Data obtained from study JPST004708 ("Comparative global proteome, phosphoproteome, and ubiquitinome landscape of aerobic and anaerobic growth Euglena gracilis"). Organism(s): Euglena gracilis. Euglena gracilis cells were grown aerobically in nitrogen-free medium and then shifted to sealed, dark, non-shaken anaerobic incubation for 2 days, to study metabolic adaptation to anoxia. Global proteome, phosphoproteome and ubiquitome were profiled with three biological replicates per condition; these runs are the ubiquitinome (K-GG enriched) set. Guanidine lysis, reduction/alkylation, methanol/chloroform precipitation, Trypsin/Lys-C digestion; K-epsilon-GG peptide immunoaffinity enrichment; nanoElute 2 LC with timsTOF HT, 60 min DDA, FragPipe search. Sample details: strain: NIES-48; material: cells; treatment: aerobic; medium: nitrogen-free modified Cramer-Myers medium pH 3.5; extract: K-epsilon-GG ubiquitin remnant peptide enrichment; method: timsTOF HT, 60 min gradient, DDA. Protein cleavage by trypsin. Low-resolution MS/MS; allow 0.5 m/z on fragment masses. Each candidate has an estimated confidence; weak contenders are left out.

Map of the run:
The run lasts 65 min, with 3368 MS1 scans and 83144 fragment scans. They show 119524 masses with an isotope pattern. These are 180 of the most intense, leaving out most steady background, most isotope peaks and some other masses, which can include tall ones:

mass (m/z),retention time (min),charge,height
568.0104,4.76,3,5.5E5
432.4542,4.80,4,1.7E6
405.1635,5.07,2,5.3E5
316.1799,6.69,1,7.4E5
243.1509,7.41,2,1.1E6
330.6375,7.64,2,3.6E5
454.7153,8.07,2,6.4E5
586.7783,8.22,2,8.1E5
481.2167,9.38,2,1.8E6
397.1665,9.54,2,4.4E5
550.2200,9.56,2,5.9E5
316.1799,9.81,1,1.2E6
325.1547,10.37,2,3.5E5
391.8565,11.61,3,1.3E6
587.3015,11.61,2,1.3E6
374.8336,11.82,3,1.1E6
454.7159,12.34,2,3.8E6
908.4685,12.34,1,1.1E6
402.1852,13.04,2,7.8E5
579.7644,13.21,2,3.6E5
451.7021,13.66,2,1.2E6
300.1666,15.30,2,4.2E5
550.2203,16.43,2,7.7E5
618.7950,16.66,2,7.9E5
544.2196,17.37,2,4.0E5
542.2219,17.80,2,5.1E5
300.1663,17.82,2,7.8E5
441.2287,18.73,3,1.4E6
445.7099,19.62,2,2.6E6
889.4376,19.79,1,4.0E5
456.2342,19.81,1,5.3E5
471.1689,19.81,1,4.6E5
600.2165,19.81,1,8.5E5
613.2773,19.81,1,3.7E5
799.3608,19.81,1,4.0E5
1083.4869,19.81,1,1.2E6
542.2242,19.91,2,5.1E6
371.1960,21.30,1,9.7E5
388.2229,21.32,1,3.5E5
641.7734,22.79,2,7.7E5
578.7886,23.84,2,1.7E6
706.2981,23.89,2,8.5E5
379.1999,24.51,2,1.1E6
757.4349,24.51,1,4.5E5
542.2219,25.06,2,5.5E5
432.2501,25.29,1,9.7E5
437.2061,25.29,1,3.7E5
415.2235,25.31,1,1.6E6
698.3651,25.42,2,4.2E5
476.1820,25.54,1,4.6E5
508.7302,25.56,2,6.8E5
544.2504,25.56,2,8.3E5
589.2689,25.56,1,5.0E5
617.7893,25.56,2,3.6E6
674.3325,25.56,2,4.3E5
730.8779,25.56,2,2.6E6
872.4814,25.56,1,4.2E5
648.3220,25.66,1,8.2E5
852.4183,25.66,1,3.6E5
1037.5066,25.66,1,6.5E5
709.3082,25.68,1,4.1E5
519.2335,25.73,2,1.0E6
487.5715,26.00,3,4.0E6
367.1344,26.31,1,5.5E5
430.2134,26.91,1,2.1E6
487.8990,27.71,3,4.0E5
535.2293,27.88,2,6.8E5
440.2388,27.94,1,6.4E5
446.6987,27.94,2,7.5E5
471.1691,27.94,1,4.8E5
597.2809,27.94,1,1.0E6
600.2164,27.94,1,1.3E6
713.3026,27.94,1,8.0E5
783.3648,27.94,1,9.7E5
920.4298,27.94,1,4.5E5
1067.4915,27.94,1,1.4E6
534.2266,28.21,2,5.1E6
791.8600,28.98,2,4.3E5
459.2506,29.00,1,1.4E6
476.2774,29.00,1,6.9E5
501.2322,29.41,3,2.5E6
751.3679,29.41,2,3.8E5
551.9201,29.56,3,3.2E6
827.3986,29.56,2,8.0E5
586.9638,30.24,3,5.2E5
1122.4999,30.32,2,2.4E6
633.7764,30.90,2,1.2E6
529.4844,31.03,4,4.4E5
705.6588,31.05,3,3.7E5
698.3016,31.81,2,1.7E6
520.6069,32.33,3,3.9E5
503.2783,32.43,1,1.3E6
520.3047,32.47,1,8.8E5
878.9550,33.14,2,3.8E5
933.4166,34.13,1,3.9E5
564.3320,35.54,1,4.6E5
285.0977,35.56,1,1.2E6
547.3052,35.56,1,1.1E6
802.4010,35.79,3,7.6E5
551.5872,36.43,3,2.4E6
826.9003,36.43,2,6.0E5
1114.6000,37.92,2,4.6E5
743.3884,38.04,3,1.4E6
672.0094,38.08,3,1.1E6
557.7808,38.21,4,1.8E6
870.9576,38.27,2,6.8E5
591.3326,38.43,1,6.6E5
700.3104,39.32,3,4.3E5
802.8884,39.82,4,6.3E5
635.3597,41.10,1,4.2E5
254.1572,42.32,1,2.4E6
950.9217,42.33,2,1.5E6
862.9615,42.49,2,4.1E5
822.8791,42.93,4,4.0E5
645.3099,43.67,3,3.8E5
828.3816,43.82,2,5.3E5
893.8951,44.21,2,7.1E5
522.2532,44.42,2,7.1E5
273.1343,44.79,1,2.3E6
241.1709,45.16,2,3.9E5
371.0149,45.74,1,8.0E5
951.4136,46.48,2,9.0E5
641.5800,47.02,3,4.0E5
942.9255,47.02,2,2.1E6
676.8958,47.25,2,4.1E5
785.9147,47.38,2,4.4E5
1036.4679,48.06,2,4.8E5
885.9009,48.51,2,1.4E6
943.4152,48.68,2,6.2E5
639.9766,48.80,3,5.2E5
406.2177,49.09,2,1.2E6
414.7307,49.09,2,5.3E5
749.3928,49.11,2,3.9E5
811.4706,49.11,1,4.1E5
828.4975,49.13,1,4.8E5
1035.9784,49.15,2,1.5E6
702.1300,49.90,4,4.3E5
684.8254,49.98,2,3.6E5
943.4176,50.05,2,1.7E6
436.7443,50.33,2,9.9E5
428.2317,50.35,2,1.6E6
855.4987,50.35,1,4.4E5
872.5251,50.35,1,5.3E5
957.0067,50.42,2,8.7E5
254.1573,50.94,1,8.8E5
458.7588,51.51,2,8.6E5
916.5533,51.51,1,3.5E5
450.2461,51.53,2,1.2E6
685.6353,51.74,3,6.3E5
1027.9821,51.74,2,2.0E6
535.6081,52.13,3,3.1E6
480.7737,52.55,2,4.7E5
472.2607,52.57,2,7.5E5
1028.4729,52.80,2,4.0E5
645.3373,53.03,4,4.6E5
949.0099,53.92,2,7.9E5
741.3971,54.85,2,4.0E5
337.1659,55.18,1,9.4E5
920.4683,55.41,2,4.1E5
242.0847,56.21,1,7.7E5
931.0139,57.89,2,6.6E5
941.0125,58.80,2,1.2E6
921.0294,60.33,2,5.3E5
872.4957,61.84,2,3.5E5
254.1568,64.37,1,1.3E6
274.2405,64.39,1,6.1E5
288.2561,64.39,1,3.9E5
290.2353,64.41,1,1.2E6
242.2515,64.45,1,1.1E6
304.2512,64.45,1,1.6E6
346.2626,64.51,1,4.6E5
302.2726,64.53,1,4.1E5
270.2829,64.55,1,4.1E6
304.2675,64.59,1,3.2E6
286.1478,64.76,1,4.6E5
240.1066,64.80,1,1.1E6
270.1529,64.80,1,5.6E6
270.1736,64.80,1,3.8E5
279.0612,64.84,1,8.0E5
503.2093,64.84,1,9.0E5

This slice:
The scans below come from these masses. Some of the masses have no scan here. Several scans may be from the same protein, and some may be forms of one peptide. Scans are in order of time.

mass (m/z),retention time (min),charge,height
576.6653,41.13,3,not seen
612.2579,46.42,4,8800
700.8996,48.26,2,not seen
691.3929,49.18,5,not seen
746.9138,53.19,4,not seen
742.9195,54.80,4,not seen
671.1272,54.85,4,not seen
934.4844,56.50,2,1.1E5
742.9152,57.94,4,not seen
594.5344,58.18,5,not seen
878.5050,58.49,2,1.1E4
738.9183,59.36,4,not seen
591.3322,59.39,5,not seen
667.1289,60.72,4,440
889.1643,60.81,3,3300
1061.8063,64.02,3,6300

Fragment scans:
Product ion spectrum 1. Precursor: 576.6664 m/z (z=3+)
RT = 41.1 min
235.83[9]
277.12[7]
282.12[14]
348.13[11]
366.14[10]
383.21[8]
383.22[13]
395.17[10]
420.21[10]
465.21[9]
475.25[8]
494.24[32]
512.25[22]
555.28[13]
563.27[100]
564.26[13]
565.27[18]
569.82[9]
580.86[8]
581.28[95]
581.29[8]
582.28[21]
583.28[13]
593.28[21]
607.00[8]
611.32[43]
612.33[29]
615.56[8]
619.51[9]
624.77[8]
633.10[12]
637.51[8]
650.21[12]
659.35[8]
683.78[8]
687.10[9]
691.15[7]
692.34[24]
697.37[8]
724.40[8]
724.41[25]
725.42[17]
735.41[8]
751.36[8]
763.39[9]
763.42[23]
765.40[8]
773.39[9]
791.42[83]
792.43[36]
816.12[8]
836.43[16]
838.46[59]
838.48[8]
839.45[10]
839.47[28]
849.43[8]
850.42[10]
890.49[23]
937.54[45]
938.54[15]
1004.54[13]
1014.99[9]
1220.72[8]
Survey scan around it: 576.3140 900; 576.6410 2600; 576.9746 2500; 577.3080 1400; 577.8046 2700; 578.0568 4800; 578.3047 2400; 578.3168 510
Candidate peptides:
  HVTGVSPLVNLVEHVK [firm, 99%]
What each peak is: y3-NH3 at 366.14; y3 at 383.22; b4 at 395.17; b5 at 494.24; y4 at 512.25; b6-H2O at 563.27; b6-H2O 13C at 564.26; y10-H2O 2+ at 565.27; b6 at 581.28; y5-H2O at 593.28; y5 at 611.32; y6 at 724.41; b8-H2O at 773.39; b8 or b15 2+ at 791.42; y7 at 838.46; b9 at 890.49; y8 at 937.54; y8 13C at 938.54; b10 at 1004.54

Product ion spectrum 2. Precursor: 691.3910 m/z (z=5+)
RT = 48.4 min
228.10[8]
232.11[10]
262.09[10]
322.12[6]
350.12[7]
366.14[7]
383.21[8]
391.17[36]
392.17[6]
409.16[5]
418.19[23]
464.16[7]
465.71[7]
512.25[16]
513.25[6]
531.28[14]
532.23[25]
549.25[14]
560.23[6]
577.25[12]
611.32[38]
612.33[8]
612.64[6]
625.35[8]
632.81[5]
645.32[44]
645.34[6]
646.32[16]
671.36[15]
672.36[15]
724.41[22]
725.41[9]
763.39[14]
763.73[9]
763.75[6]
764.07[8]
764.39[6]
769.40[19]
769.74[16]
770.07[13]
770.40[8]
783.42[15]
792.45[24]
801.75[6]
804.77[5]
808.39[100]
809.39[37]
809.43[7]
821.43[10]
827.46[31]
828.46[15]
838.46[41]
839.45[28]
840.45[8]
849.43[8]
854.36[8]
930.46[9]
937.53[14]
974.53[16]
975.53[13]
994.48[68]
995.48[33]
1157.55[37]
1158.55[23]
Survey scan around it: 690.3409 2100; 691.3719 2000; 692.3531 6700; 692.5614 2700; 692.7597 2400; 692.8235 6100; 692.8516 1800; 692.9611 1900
Compared with scan 1, this peptide measures about 1724.94 Da heavier. Shared peaks include scan 1's y3, y5, y6, y7 and y8.
Candidate peptides:
  NGRLALTGM(ox)LGLEVQRHVTGVSPLVNLVEHVK [good, 90%]
What each peak is: y2-H2O at 228.10; y3-NH3 at 366.14; y3 at 383.21; b9 2+ at 465.71; y4 or b5 at 512.25; y5 at 611.32; y5 13C at 612.33; b6 at 625.35; y6 at 724.41; y6 13C at 725.41; b22 3+ at 769.74; b8 at 783.42; y7-NH3 at 821.43; y7 at 838.46; y7 13C at 839.45; b16-H2O 2+ at 854.36; b9 at 930.46; y8 at 937.53

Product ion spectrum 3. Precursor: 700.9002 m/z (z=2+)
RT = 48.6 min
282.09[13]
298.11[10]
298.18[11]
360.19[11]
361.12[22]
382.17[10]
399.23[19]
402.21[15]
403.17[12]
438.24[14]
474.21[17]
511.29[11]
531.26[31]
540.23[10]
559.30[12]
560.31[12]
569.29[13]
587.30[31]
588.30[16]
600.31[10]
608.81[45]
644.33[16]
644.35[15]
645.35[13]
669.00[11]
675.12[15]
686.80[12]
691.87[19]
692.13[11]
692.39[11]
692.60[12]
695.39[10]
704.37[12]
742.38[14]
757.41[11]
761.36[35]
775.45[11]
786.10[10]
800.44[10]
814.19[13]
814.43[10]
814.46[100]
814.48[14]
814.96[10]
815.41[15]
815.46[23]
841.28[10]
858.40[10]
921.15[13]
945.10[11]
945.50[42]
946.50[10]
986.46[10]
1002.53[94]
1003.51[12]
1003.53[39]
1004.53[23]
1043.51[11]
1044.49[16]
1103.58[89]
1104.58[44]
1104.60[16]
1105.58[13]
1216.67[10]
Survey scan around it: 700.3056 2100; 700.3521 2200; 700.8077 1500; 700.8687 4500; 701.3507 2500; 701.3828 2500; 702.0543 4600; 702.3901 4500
Candidate peptides:
  LALTGMLGLEVQR [firm, 99%]
What each peak is: b3 at 298.18; b4 at 399.23; y3 at 402.21; b5-H2O at 438.24; y4 at 531.26; a6 at 559.30; b6-H2O at 569.29; b6 at 587.30; b6 13C at 588.30; y11 2+ at 608.81; y5 at 644.33; p-H2O 2+ at 691.87; b8 at 757.41; y7 at 814.46; y8 at 945.50; y8 13C at 946.50; y9 at 1002.53; y9 13C at 1003.51; y10 at 1103.58; y10 13C at 1104.58; y11 at 1216.67

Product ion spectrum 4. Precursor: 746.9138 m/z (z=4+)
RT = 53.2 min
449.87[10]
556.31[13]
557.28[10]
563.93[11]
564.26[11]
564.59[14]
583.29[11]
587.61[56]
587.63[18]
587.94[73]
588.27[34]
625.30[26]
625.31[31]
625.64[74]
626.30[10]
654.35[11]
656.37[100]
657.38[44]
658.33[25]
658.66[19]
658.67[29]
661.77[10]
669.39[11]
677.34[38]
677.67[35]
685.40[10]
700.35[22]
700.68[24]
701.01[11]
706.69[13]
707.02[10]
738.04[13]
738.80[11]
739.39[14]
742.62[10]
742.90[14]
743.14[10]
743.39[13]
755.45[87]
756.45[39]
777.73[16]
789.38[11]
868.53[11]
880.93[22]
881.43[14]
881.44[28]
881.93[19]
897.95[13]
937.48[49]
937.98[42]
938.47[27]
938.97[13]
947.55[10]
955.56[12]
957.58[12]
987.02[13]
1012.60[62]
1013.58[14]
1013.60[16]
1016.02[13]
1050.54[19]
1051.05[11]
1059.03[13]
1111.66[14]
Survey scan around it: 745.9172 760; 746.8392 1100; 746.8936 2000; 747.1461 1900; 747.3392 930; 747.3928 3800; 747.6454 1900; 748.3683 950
Candidate peptides:
  M(ox)RVSEVFHARLSM(ox)LAIVGSIVPELLGK [good, 90%]
What each peak is: b15 3+ at 587.94; b16 3+ at 625.64; y6 at 656.37; y6 13C at 657.38; b18 3+ at 677.67; b6-H2O at 700.35; p-H2O 4+ at 742.62; y7 at 755.45; y7 13C at 756.45; y8 at 868.53; b15 2+ at 880.93; b16 2+ at 937.48; y9 at 955.56; b17 2+ at 987.02; y10 at 1012.60; y10 13C at 1013.58; b19 2+ at 1059.03; y11 at 1111.66

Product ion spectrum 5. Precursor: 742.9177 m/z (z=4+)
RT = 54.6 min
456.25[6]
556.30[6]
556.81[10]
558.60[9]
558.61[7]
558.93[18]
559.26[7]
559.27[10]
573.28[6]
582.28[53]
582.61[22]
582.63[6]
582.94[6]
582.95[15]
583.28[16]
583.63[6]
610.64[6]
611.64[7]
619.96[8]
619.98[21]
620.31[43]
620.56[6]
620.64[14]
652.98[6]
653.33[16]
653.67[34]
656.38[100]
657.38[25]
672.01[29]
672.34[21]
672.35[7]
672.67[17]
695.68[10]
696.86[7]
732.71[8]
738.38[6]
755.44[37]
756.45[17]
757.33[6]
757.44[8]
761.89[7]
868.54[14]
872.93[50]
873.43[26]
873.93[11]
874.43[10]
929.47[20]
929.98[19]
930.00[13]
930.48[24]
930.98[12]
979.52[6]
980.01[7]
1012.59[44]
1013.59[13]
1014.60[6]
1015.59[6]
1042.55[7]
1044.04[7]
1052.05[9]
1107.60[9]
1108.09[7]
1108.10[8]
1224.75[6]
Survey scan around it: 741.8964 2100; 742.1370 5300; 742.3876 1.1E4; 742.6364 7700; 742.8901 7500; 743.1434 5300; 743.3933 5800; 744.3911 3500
Candidate peptides:
  MRVSEVFHARLSM(ox)LAIVGSIVPELLGK [tentative, 45%]
  M(ox)RVSEVFHARLSMLAIVGSIVPELLGK [tentative, 45%]
The peaks do not settle the modification site.
What each peak is, assuming the first: b4-H2O at 456.25; y11 2+ at 556.30; b14 3+ at 558.93; y5 at 559.27; b15 3+ at 582.28; b16 3+ at 620.31; b17 3+ at 653.33; y6 at 656.38; y6 13C at 657.38; b18 3+ at 672.34; y7 at 755.44; y7 13C at 756.45; y8 at 868.54; b15 2+ at 872.93; b16 2+ at 929.47; y10 at 1012.59; y10 13C at 1013.59; b20 2+ at 1107.60; y12 at 1224.75

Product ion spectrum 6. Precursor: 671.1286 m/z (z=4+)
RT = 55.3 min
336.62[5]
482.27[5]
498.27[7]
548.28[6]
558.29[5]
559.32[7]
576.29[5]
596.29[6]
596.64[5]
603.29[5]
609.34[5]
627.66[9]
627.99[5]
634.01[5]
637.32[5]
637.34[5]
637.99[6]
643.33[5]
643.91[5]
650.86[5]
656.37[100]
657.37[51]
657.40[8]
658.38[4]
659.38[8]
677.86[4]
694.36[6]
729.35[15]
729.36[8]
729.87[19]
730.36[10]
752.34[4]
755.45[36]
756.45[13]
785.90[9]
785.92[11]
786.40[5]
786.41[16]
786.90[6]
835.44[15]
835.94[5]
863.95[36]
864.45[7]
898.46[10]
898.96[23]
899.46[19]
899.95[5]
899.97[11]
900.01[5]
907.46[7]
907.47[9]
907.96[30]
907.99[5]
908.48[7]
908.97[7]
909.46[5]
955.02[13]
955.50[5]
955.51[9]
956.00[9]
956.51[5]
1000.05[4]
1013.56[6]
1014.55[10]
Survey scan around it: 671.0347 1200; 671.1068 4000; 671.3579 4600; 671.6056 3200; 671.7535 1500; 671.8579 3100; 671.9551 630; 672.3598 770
Against scan 4, the neutral mass is about 303.14 Da lighter. Recurring here: scan 4's y6, y7 and y9. Moved by the same mass, divided by the ion's charge: scan 4's b17 2+ to 835.44 (b15 2+ here), b19 2+ to 907.96 (b17 2+ here).
Candidate peptides:
  VSEVFHARLSM(ox)LAIVGSIVPELLGK [firm, 99%]
What each peak is: y5 at 559.32; y6 at 656.37; y6 13C at 657.37; b13 2+ at 729.87; b7-H2O at 752.34; y7 at 755.45; y7 13C at 756.45; b14 2+ at 786.41; b15 2+ at 835.44; b16 2+ at 863.95; b17-H2O 2+ or a8 at 898.46; b17 2+ at 907.96; b18-H2O 2+ at 955.02; y9 at 955.51; b19 2+ at 1013.56

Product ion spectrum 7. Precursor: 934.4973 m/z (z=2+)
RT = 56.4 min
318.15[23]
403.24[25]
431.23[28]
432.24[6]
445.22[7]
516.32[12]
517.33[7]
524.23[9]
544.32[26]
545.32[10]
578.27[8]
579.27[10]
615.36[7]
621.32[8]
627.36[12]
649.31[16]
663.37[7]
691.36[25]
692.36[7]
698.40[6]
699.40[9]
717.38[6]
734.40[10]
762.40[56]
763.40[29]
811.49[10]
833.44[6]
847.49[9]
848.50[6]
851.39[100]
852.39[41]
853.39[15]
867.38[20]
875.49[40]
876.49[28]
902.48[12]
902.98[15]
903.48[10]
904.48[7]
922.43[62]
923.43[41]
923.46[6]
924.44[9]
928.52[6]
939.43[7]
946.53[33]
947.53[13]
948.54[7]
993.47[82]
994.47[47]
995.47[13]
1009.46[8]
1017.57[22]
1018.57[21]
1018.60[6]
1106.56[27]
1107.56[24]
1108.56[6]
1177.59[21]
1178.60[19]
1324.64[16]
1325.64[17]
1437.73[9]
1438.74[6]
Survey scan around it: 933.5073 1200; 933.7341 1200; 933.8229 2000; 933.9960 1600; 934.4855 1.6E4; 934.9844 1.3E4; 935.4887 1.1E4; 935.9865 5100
Candidate peptides:
  LGFILM(ox)AIAAPTEYWR [firm, 99%]
What each peak is: b3 at 318.15; a4 at 403.24; b4 at 431.23; b4 13C at 432.24; a5 at 516.32; y3 at 524.23; b5 at 544.32; b5 13C at 545.32; a6 at 663.37; b6 at 691.36; b6 13C at 692.36; a7 at 734.40; b7 at 762.40; b7 13C at 763.40; y6-H2O at 833.44; a8 at 847.49; y6 at 851.39; y6 13C at 852.39; b8 at 875.49; b8 13C at 876.49; y7 at 922.43; y7 13C at 923.43; b9-H2O at 928.52; b9 at 946.53; b9 13C at 947.53; y8 at 993.47; y8 13C at 994.47; b10 at 1017.57; y9 at 1106.56; y9 13C at 1107.56; y10 at 1177.59; y10 13C at 1178.60; y11 at 1324.64; y12 at 1437.73; y12 13C at 1438.74

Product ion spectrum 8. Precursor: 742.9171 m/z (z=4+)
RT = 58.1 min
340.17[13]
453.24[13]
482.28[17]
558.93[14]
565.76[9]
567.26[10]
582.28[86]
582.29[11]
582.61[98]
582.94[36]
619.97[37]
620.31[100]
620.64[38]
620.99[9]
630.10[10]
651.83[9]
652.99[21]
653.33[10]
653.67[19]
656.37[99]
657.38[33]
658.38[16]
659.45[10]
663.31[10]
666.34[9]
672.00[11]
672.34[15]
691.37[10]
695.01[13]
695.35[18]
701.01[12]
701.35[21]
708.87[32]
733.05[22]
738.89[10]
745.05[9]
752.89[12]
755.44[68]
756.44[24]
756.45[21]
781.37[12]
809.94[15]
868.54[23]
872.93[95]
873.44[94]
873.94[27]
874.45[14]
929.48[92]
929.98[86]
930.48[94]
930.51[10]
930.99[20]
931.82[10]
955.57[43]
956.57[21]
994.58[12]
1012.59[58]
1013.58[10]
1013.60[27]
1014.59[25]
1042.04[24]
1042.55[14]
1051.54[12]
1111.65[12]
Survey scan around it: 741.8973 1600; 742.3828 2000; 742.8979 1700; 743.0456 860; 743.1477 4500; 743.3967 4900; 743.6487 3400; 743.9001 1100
Relative to scan 4, the neutral mass is about 15.99 Da lighter. Recurring here: that scan's y6, y7, y8, y9, y10 and y11. Moved by the same mass, divided by the ion's charge: scan 4's b15 2+ to 872.93, b15 3+ to 582.61, b16 2+ to 929.48, b16 3+ to 620.31.
Candidate peptides:
  MRVSEVFHARLSM(ox)LAIVGSIVPELLGK [fair, 65%]
  M(ox)RVSEVFHARLSMLAIVGSIVPELLGK [speculative, 25%]
The peaks do not settle the modification site.
What each peak is, assuming the first: b15 3+ at 582.61; b16 3+ at 620.31; y6 at 656.37; y6 13C at 657.38; y7 at 755.44; y7 13C at 756.44; b13 2+ at 781.37; y8 at 868.54; b15 2+ at 872.93; b16 2+ at 929.48; y9 at 955.57; y10-H2O at 994.58; y10 at 1012.59; y10 13C at 1013.58; b19-H2O 2+ at 1042.04; b19 2+ or y20-H2O 2+ at 1051.54; y11 at 1111.65

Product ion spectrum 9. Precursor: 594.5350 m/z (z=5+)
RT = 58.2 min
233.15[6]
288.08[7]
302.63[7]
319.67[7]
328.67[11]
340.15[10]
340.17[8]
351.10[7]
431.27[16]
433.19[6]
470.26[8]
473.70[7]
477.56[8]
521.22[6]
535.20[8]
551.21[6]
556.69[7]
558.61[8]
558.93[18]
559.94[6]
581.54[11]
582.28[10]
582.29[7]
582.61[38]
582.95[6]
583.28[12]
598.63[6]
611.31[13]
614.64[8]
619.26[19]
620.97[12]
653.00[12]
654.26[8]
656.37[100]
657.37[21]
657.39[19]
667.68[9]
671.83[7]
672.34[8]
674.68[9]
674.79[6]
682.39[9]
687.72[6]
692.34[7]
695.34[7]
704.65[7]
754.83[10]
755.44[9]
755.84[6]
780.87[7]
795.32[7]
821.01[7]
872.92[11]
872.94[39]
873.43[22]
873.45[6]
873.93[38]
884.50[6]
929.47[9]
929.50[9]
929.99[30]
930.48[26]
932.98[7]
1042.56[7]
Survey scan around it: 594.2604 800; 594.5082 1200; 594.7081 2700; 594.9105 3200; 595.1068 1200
Against scan 4, the neutral mass is about 15.99 Da lighter. The peaks in common include scan 4's y6 and y7. Shifted by that mass, divided by the ion's charge: scan 4's b15 2+ to 872.94, b15 3+ to 582.61.
Candidate peptides:
  M(ox)RVSEVFHARLSMLAIVGSIVPELLGK [good, 90%]
  MRVSEVFHARLSM(ox)LAIVGSIVPELLGK [speculative, 5%]
The peaks do not settle the modification site.
What each peak is, assuming the first: y6 2+ at 328.67; b14 3+ at 558.93; b15 3+ at 582.61; b5 at 619.26; y6 at 656.37; y6 13C at 657.37; y7 at 755.44; b13 2+ at 780.87; b15 2+ at 872.94; b16 2+ at 929.99

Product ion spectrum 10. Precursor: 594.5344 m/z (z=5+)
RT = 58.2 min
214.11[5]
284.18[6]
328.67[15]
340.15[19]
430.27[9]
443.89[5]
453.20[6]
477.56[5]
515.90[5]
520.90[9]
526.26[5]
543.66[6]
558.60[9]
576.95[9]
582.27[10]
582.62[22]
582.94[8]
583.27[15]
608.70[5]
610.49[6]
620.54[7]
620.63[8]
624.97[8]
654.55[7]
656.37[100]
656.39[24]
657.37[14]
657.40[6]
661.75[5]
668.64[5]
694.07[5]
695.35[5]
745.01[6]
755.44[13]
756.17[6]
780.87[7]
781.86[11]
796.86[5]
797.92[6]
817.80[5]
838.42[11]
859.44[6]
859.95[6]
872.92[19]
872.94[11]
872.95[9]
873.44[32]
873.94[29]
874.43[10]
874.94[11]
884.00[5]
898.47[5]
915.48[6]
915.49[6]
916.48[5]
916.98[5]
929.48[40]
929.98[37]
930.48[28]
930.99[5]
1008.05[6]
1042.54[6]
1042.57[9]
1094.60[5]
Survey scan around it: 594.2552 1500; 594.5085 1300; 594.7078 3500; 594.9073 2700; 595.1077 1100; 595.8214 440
Same precursor as scan 9 and at about the same time. A modification may sit on another residue here, which would move the fragments between the two sites. The peaks in common include that scan's b13 2+, b15 2+, b15 3+, y6, y6 2+ and y7.
Candidate peptides:
  MRVSEVFHARLSM(ox)LAIVGSIVPELLGK [tentative, 55%]
  M(ox)RVSEVFHARLSMLAIVGSIVPELLGK [speculative, 35%]
The peaks do not settle the modification site.
What each peak is, assuming the first: y6 2+ at 328.67; y4 at 430.27; b15 3+ at 582.62; y6 at 656.37; y7 at 755.44; b13 2+ at 780.87; b15 2+ at 873.44; b16 2+ at 929.48; y11-NH3 at 1094.60

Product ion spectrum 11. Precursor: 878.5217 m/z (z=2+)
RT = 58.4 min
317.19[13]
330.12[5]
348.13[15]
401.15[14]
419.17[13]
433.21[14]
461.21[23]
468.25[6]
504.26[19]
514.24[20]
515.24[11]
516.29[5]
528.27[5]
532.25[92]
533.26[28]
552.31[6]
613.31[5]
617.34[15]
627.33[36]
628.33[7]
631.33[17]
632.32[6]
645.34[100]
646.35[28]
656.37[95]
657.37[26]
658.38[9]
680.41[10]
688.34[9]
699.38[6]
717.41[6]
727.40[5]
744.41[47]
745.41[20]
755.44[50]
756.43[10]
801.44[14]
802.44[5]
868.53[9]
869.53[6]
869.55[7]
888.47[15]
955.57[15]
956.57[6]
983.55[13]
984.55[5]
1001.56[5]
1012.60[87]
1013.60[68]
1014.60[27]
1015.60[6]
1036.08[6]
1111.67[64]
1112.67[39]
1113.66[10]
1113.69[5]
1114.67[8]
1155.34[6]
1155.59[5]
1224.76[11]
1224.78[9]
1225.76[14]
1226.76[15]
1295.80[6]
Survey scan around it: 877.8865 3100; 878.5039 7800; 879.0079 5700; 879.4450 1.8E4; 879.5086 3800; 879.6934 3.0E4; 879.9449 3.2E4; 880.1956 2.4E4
Relative to scan 6, the neutral mass is about 925.46 Da lighter. The peaks in common include scan 6's y6, y7 and y9.
Candidate peptides:
  LSM(ox)LAIVGSIVPELLGK [firm, 99%]
What each peak is: y3 at 317.19; b3-H2O at 330.12; b3 at 348.13; a4 at 433.21; b4 at 461.21; a5 at 504.26; b5-H2O at 514.24; b5 at 532.25; b5 13C at 533.26; a6 at 617.34; b6-H2O at 627.33; b6 at 645.34; b6 13C at 646.35; y6 at 656.37; y6 13C at 657.37; b7-NH3 at 727.40; b7 at 744.41; b7 13C at 745.41; y7 at 755.44; y7 13C at 756.43; b8 at 801.44; b8 13C at 802.44; y8 at 868.53; b9 at 888.47; y9 at 955.57; y9 13C at 956.57; b10-H2O at 983.55; b10 at 1001.56; y10 at 1012.60; y10 13C at 1013.60; y11 at 1111.67; y11 13C at 1112.67; y12 at 1224.76; y13 at 1295.80

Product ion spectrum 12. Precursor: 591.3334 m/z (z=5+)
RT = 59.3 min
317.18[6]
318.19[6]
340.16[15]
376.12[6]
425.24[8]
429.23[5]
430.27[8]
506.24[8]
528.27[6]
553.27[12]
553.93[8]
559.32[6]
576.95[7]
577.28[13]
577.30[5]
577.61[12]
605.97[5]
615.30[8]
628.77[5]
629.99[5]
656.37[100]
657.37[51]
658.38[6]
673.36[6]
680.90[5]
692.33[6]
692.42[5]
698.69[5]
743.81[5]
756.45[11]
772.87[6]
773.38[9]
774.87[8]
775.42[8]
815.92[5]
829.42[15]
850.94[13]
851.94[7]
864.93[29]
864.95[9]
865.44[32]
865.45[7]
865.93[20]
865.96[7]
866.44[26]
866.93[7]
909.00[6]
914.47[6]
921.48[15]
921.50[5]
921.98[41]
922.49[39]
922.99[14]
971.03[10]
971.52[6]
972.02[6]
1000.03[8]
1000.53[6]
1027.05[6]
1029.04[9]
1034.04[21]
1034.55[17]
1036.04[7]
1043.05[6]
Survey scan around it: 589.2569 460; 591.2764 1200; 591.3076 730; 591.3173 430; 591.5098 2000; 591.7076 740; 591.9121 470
Against scan 9, the neutral mass is about 16.01 Da lighter. The peaks in common include that scan's y6. Moved by the same mass, divided by the ion's charge: scan 9's b15 2+ to 865.44, b15 3+ to 577.28, b16 2+ to 921.98.
Candidate peptides:
  MRVSEVFHARLSMLAIVGSIVPELLGK [good, 90%]
What each peak is: y3 at 317.18; y4 at 430.27; y5 at 559.32; b15 3+ at 577.28; y6 at 656.37; y6 13C at 657.37; b13 2+ at 773.38; b14 2+ at 829.42; b15 2+ at 865.44; b16 2+ at 921.98; b17 2+ at 971.03; b18 2+ at 1000.03; b19-H2O 2+ at 1034.04; b19 2+ at 1043.05

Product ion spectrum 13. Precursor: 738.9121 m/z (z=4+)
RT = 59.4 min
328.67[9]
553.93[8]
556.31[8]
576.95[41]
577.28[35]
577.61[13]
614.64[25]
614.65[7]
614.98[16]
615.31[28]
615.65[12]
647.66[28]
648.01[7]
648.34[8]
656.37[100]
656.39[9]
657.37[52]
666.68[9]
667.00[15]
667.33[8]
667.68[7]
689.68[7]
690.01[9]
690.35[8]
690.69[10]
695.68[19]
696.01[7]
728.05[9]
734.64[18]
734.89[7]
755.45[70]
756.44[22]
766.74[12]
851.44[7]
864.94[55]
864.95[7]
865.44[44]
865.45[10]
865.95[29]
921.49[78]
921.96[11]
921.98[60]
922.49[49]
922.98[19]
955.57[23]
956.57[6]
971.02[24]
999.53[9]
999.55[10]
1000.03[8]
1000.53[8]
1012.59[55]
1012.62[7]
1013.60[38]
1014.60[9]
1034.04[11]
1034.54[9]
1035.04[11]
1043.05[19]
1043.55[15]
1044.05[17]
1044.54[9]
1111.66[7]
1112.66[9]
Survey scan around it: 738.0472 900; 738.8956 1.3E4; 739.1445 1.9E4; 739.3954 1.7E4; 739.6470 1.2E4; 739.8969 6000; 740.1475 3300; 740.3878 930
Same neutral mass as scan 12, in a different charge state and at about the same time. Shared peaks include that scan's b15 3+, b16 2+, b17 2+, b18 2+, b19 2+ and y6.
Candidate peptides:
  MRVSEVFHARLSMLAIVGSIVPELLGK [good, 90%]
What each peak is: y6 2+ at 328.67; y11 2+ at 556.31; b15 3+ at 576.95; b16 3+ at 614.98; y13 2+ at 648.34; y6 at 656.37; b18 3+ at 667.00; p-H2O 4+ at 734.64; y7 at 755.45; y7 13C at 756.44; b21 3+ at 766.74; y8-NH3 at 851.44; b15 2+ at 864.94; b16 2+ at 921.49; y9 at 955.57; y9 13C at 956.57; b17 2+ at 971.02; b18 2+ at 999.55; y10 at 1012.59; b19-H2O 2+ at 1034.04; b19 2+ at 1043.05; y11 at 1111.66

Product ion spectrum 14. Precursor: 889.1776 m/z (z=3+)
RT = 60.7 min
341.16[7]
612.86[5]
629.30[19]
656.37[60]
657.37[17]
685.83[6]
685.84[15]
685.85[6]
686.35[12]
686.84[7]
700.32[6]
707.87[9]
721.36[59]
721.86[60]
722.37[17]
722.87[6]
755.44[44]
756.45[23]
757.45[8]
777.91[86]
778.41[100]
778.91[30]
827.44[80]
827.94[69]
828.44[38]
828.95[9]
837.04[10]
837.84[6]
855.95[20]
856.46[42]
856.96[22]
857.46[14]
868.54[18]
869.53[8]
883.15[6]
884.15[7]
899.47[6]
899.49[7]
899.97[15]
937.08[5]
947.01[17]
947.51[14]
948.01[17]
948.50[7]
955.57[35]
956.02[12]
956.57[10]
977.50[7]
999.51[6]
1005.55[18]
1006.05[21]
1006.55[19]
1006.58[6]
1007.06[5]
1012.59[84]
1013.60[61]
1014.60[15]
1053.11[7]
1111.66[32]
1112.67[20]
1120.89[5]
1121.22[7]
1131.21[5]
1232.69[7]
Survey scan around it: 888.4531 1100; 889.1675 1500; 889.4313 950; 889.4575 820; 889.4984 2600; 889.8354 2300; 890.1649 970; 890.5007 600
Compared with scan 6, this peptide measures about 15.97 Da lighter. The peaks in common include scan 6's y6, y7 and y9. Moved by the same mass, divided by the ion's charge: that scan's b13 2+ to 721.86, b14 2+ to 778.41, b15 2+ to 827.94, b16 2+ to 855.95, b17 2+ to 899.97.
Candidate peptides:
  VSEVFHARLSMLAIVGSIVPELLGK [good, 90%]
What each peak is: y12 2+ at 612.86; b11 2+ at 629.30; y6 at 656.37; y6 13C at 657.37; b12 2+ at 685.84; b13 2+ at 721.86; y7 at 755.44; y7 13C at 756.45; b14 2+ at 778.41; b15 2+ at 827.94; b16 2+ at 855.95; y8 at 868.54; y8 13C at 869.53; p-H2O 3+ at 883.15; b17 2+ at 899.97; b18-H2O 2+ at 947.01; y9 at 955.57; b18 2+ at 956.02; b19 2+ at 1006.05; y10 at 1012.59; y10 13C at 1013.60; y20 2+ at 1053.11; y11 at 1111.66; y11 13C at 1112.67

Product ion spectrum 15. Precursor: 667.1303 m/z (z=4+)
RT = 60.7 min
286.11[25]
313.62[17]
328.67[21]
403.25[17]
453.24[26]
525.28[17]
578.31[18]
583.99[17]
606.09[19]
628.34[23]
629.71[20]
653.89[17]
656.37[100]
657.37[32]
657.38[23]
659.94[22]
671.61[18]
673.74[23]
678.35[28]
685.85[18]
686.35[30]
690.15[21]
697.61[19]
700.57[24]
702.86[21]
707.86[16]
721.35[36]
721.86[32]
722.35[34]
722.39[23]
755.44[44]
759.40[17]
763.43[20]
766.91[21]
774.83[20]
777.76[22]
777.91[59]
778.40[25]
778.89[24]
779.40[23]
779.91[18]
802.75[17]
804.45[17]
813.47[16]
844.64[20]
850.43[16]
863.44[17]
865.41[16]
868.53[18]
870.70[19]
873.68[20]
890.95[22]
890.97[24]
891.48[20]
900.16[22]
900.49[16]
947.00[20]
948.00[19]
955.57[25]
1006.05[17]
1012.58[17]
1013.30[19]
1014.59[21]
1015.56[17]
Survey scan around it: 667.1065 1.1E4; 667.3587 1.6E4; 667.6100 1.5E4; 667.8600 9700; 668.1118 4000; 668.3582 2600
The same neutral mass as scan 14, in a different charge state and at about the same time. Recurring here: scan 14's b12 2+, y6, y7, y8, y9 and y10.
Candidate peptides:
  VSEVFHARLSMLAIVGSIVPELLGK [good, 90%]
What each peak is: y6 at 656.37; y6 13C at 657.37; b12 2+ at 685.85; b13 2+ at 721.35; y7 at 755.44; b14 2+ at 777.91; y8 at 868.53; y17 2+ at 870.70; y9 at 955.57; y10 at 1012.58

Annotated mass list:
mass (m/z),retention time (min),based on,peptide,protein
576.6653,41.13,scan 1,HVTGVSPLVNLVEHVK,Lhca5
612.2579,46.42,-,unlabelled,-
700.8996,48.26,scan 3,LALTGMLGLEVQR,Lhca5
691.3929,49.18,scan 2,NGRLALTGM(ox)LGLEVQRHVTGVSPLVNLVEHVK,Lhca5
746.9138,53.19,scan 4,M(ox)RVSEVFHARLSM(ox)LAIVGSIVPELLGK,Lhca5
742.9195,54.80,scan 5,MRVSEVFHARLSM(ox)LAIVGSIVPELLGK (site uncertain),Lhca5
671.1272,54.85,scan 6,VSEVFHARLSM(ox)LAIVGSIVPELLGK,Lhca5
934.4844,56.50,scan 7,LGFILM(ox)AIAAPTEYWR,Lhca5
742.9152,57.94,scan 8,MRVSEVFHARLSM(ox)LAIVGSIVPELLGK (site uncertain),Lhca5
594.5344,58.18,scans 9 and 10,M(ox)RVSEVFHARLSMLAIVGSIVPELLGK (site uncertain),Lhca5
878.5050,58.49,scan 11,LSM(ox)LAIVGSIVPELLGK,Lhca5
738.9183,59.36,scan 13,MRVSEVFHARLSMLAIVGSIVPELLGK,Lhca5
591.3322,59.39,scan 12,MRVSEVFHARLSMLAIVGSIVPELLGK,Lhca5
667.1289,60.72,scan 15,VSEVFHARLSMLAIVGSIVPELLGK,Lhca5
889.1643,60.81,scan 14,VSEVFHARLSMLAIVGSIVPELLGK,Lhca5
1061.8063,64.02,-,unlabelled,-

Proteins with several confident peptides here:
- Scans 1, 2, 3, 4, 5, 6, 7, 8, 9, 10, 11, 12, 13, 14 and 15: 7 peptides of Chloroplast light-harvesting complex I protein (Lhca5, A8HPC6, Euglena gracilis). These scans cover residues 322-353, 418-444 and 459-474 of its 926 residues.